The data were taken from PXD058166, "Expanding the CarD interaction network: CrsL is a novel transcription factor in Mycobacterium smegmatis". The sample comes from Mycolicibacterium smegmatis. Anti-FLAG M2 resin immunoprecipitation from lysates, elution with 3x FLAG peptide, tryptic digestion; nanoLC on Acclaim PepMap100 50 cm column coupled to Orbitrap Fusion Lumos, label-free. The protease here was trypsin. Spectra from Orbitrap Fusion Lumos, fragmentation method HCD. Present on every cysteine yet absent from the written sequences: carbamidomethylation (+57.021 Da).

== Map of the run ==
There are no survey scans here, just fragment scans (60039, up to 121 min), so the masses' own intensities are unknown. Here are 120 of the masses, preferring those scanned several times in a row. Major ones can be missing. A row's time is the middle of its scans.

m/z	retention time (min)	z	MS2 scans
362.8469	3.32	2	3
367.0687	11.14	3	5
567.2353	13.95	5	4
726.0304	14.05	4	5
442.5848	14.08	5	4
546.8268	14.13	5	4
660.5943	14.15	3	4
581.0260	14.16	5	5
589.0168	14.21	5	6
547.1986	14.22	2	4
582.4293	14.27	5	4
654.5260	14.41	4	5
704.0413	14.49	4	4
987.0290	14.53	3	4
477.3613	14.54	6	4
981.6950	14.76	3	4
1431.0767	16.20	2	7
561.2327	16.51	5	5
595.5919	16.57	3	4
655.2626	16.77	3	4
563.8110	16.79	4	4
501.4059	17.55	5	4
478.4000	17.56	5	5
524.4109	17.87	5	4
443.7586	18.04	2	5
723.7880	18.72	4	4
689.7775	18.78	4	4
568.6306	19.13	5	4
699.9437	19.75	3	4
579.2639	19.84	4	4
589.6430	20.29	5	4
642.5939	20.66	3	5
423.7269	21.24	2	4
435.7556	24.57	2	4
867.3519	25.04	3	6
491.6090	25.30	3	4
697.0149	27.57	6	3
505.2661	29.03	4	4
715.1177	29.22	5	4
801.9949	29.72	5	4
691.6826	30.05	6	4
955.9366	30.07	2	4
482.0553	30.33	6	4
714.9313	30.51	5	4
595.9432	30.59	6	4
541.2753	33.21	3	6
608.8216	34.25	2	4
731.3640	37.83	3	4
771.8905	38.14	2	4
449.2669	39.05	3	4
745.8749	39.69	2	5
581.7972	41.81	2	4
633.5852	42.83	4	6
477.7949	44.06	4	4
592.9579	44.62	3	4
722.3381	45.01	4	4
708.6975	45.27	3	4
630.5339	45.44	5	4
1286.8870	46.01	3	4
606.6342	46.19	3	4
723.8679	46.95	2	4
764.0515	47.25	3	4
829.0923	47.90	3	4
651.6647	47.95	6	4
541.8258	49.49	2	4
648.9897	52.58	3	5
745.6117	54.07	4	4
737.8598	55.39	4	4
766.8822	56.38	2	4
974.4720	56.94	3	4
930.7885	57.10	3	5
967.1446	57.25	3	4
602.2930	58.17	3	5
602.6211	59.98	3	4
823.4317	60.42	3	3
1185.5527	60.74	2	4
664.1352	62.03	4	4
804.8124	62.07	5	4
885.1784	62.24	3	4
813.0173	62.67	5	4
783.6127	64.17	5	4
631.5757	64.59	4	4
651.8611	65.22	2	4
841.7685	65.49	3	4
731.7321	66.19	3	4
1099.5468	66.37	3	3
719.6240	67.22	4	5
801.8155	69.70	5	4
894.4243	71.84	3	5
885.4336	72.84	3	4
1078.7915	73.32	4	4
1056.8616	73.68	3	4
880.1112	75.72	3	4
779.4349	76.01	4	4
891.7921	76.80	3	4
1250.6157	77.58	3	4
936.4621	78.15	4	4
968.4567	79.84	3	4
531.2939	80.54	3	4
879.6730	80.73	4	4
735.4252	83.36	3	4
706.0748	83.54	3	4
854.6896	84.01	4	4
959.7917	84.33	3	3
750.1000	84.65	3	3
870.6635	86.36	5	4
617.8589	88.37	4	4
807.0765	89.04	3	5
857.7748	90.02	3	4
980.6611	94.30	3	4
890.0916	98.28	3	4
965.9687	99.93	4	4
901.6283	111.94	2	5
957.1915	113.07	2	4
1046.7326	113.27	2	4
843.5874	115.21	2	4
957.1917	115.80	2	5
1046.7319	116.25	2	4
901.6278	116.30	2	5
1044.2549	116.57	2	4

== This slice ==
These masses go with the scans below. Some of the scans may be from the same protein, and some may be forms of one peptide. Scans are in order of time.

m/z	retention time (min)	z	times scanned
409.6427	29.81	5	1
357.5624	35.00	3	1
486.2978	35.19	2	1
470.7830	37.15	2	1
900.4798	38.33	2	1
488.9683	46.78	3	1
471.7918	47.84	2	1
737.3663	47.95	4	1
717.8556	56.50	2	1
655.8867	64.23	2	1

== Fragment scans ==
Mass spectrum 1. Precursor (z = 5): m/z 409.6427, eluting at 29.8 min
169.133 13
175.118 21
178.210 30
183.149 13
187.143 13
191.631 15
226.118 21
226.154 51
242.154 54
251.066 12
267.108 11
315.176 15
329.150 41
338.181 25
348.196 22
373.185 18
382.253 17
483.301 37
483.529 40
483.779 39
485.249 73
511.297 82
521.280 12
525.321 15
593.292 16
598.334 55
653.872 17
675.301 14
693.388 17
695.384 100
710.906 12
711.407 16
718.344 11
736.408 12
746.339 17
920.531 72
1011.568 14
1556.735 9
Fragment matches: 175.12 y1 | 338.18 y2 | 485.25 y3 | 598.33 y4 | 695.38 y5 | 348.20 y5^2+ | 920.53 y7 | 710.91 y11^2+ | 653.87 y10-NH3^2+ | 187.14 a2 | 315.18 internal TGR | 373.19 internal PQF | 711.41 y11^2+ iso1
Interpretation: LTGRPVPQFKPKPLFYR, very strong, 99%
From: Fumarylacetoacetate (FAA) hydrolase (MSMEI_6409, I7FNH1)

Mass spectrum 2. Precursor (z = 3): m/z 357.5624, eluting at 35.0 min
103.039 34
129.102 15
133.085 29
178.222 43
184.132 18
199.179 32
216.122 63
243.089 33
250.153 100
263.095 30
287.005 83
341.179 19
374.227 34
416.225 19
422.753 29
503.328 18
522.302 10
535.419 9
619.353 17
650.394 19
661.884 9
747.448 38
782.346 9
Fragment matches: 503.33 y4 | 650.39 y5 | 747.45 y6 | 374.23 y6^2+ | 422.75 y7^2+ | 129.10 y1-H2O | 199.18 a2
Interpretation: ILPPFLSRK, very strong, 99%
From: Lipoprotein (MSMEG_6220, A0R5K1)

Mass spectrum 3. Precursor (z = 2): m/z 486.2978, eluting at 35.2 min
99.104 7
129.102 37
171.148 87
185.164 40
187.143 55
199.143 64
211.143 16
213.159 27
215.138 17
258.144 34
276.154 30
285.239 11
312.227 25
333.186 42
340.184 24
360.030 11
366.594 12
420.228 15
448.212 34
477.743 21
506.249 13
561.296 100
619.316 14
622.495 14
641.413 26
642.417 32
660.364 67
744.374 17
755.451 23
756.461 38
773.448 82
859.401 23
Fragment matches: 333.19 y3 | 448.21 y4 | 561.30 y5 | 660.36 y6 | 773.45 y7 | 199.14 b2 | 312.23 b3 | 171.15 a2 | 185.16 internal VI-CO | 213.16 internal VI
Interpretation: VVIVLDTGR, very strong, 99%
From: Lipoprotein (MSMEG_6220, A0R5K1)

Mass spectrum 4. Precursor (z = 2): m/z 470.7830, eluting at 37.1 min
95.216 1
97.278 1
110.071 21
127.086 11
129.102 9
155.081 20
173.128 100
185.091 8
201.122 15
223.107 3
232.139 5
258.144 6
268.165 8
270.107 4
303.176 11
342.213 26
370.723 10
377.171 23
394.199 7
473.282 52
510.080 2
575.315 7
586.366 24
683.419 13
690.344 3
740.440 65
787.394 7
Fragment matches: 232.14 y2 | 303.18 y3 | 473.28 y5 | 586.37 y6 | 683.42 y7 | 342.21 y7^2+ | 740.44 y8 | 370.72 y8^2+ | 201.12 b2 | 258.14 b3 | 173.13 a2 | 127.09 internal GP-CO | 155.08 internal GP | 268.17 internal IGP
Interpretation: SIGPLGLAGR, very strong, 99%
From: Lipoprotein (MSMEG_6220, A0R5K1)

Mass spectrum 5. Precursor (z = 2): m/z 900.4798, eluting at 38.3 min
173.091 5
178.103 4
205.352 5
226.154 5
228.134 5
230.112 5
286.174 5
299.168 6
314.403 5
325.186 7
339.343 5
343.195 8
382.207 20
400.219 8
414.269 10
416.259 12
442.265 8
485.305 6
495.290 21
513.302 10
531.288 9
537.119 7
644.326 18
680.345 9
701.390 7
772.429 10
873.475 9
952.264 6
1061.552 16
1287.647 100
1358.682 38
Fragment matches: 416.26 y3 | 531.29 y4 | 701.39 y6 | 772.43 y7 | 873.48 y8 | 1061.55 y10 | 1287.65 y12 | 644.33 y12^2+ | 1358.68 y13 | 286.17 b3 | 343.20 b4 | 442.27 b5 | 513.30 b6 | 325.19 b4-H2O | 495.29 b6-H2O | 414.27 a5 | 485.31 a6 | 173.09 internal TA | 228.13 internal AGV | 230.11 internal TAG | 299.17 internal AGVA
Interpretation: LTAGVAPESTTAAVDQLR, very strong, 99%
From: nicotinamidase (pncA, I7FN79)

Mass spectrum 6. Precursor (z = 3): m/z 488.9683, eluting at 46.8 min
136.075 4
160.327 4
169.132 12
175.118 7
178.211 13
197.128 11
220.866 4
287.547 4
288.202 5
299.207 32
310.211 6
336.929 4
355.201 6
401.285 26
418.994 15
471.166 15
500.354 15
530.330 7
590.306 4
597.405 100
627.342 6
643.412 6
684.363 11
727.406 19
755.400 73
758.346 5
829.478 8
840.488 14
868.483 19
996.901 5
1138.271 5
Fragment matches: 175.12 y1 | 288.20 y2 | 401.29 y3 | 500.35 y4 | 597.41 y5 | 299.21 y5^2+ | 627.34 b5 | 684.36 b6 | 755.40 b7 | 868.48 b8 | 727.41 a7 | 840.49 a8 | 169.13 internal PV-CO | 197.13 internal PV | 310.21 internal IPV
Interpretation: LRELDGAIPVLIR, very strong, 99%
From: Lipoprotein (MSMEG_6220, A0R5K1)

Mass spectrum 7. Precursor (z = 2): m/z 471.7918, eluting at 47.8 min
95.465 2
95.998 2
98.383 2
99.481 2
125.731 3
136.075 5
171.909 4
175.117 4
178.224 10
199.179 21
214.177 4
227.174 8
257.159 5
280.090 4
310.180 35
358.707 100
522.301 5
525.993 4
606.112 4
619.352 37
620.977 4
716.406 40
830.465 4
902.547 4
Compared with scan 2, the neutral mass is about 128.10 Da lighter. Moved by the same mass, divided by the ion's charge: that scan's y5 to 522.30 (y4 here), y6 to 619.35 (y5 here), y6^2+ to 310.18 (y5^2+ here), y7^2+ to 358.71 (y6^2+ here).
Fragment matches: 175.12 y1 | 522.30 y4 | 619.35 y5 | 310.18 y5^2+ | 716.41 y6 | 358.71 y6^2+ | 227.17 b2 | 199.18 a2
Interpretation: ILPPFLSR, moderate, 80%; or another sequence or form, very weak, 20%
From: Lipoprotein (MSMEG_6220, A0R5K1), if the peptide is right

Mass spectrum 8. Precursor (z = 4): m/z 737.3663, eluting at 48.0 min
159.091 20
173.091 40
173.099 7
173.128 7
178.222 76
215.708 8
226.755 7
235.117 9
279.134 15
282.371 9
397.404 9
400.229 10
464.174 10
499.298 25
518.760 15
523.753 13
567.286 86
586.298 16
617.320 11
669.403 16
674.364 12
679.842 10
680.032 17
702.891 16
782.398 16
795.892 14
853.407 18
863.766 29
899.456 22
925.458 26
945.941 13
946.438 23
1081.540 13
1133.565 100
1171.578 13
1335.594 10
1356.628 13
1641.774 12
Fragment matches: 499.30 y5 | 669.40 y7 | 899.46 y9 | 518.76 y10^2+ | 1133.57 y11 | 567.29 y11^2+ | 945.94 y18^2+ | 925.46 y26^3+ | 173.09 b2 | 1171.58 b11 | 586.30 b11^2+ | 235.12 internal PH | 159.09 W immonium | 946.44 y18^2+ iso1
Interpretation: TAADLRVESLDADGNWVPHDDVAPLGGR, strong, 90%
From: Fumarylacetoacetate (FAA) hydrolase (MSMEI_6409, I7FNH1)

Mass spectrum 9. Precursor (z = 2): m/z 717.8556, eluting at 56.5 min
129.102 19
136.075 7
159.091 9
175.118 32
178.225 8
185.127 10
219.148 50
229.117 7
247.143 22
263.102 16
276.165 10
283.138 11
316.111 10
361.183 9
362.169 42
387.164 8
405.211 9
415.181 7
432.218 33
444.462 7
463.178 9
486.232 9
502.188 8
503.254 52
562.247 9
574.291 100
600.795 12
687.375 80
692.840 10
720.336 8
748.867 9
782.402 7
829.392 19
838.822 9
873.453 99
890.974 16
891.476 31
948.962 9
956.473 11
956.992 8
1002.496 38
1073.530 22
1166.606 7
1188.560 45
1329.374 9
Fragment matches: 175.12 y1 | 361.18 y3 | 432.22 y4 | 503.25 y5 | 574.29 y6 | 687.38 y7 | 873.45 y8 | 1002.50 y9 | 1073.53 y10 | 1188.56 y11 | 247.14 b2 | 362.17 b3 | 562.25 b5 | 486.23 y5-NH3 | 219.15 a2 | 185.13 internal LA | 263.10 internal FD | 316.11 internal DAE | 387.16 internal AEW | 463.18 internal FDAE | 502.19 internal DAEW | 159.09 W immonium
Interpretation: VFDAEWLAAAADR, very strong, 99%
From: Fumarylacetoacetate (FAA) hydrolase (MSMEI_6409, I7FNH1)

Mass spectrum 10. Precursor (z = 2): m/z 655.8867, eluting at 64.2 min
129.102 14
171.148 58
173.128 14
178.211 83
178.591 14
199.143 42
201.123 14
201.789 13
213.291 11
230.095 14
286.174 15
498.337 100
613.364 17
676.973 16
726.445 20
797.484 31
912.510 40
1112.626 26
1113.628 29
Fragment matches: 498.34 y4 | 613.36 y5 | 726.45 y6 | 797.48 y7 | 912.51 y8 | 1112.63 y10 | 199.14 b2 | 286.17 b3 | 171.15 a2 | 173.13 internal SL-CO | 201.12 internal SL | 1113.63 y10 iso1
Interpretation: VVSLDALDPLLR, very strong, 99%
From: Integrase SAM-like N-terminal domain-containing protein (MSMEG_6656, A0R6S6)

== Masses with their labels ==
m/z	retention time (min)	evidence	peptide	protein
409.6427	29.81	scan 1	LTGRPVPQFKPKPLFYR	Fumarylacetoacetate (FAA) hydrolase (I7FNH1)
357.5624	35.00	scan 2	ILPPFLSRK	Lipoprotein (A0R5K1)
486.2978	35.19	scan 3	VVIVLDTGR	Lipoprotein (A0R5K1)
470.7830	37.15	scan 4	SIGPLGLAGR	Lipoprotein (A0R5K1)
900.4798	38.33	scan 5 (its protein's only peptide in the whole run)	LTAGVAPESTTAAVDQLR	pncA (rests on one peptide)
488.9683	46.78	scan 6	LRELDGAIPVLIR	Lipoprotein (A0R5K1)
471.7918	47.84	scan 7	ILPPFLSR (uncertain)	Lipoprotein (A0R5K1), if the peptide is right
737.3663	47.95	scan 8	TAADLRVESLDADGNWVPHDDVAPLGGR	Fumarylacetoacetate (FAA) hydrolase (I7FNH1)
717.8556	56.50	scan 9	VFDAEWLAAAADR	Fumarylacetoacetate (FAA) hydrolase (I7FNH1)
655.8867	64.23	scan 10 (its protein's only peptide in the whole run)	VVSLDALDPLLR	Integrase SAM-like N-terminal domain-containing protein (A0R6S6) (rests on one peptide)

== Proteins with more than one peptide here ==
- Scans 1, 8 and 9: 3 peptides of Fumarylacetoacetate (FAA) hydrolase (MSMEI_6409, I7FNH1). These scans cover residues 32-72 and 123-139 of its 325 residues.
- Scans 2, 3, 4 and 6: 4 peptides of Lipoprotein (MSMEG_6220, A0R5K1). These scans cover residues 134-143, 155-163, 172-184 and 229-237 of its 440 residues. Scan 7 may belong here too.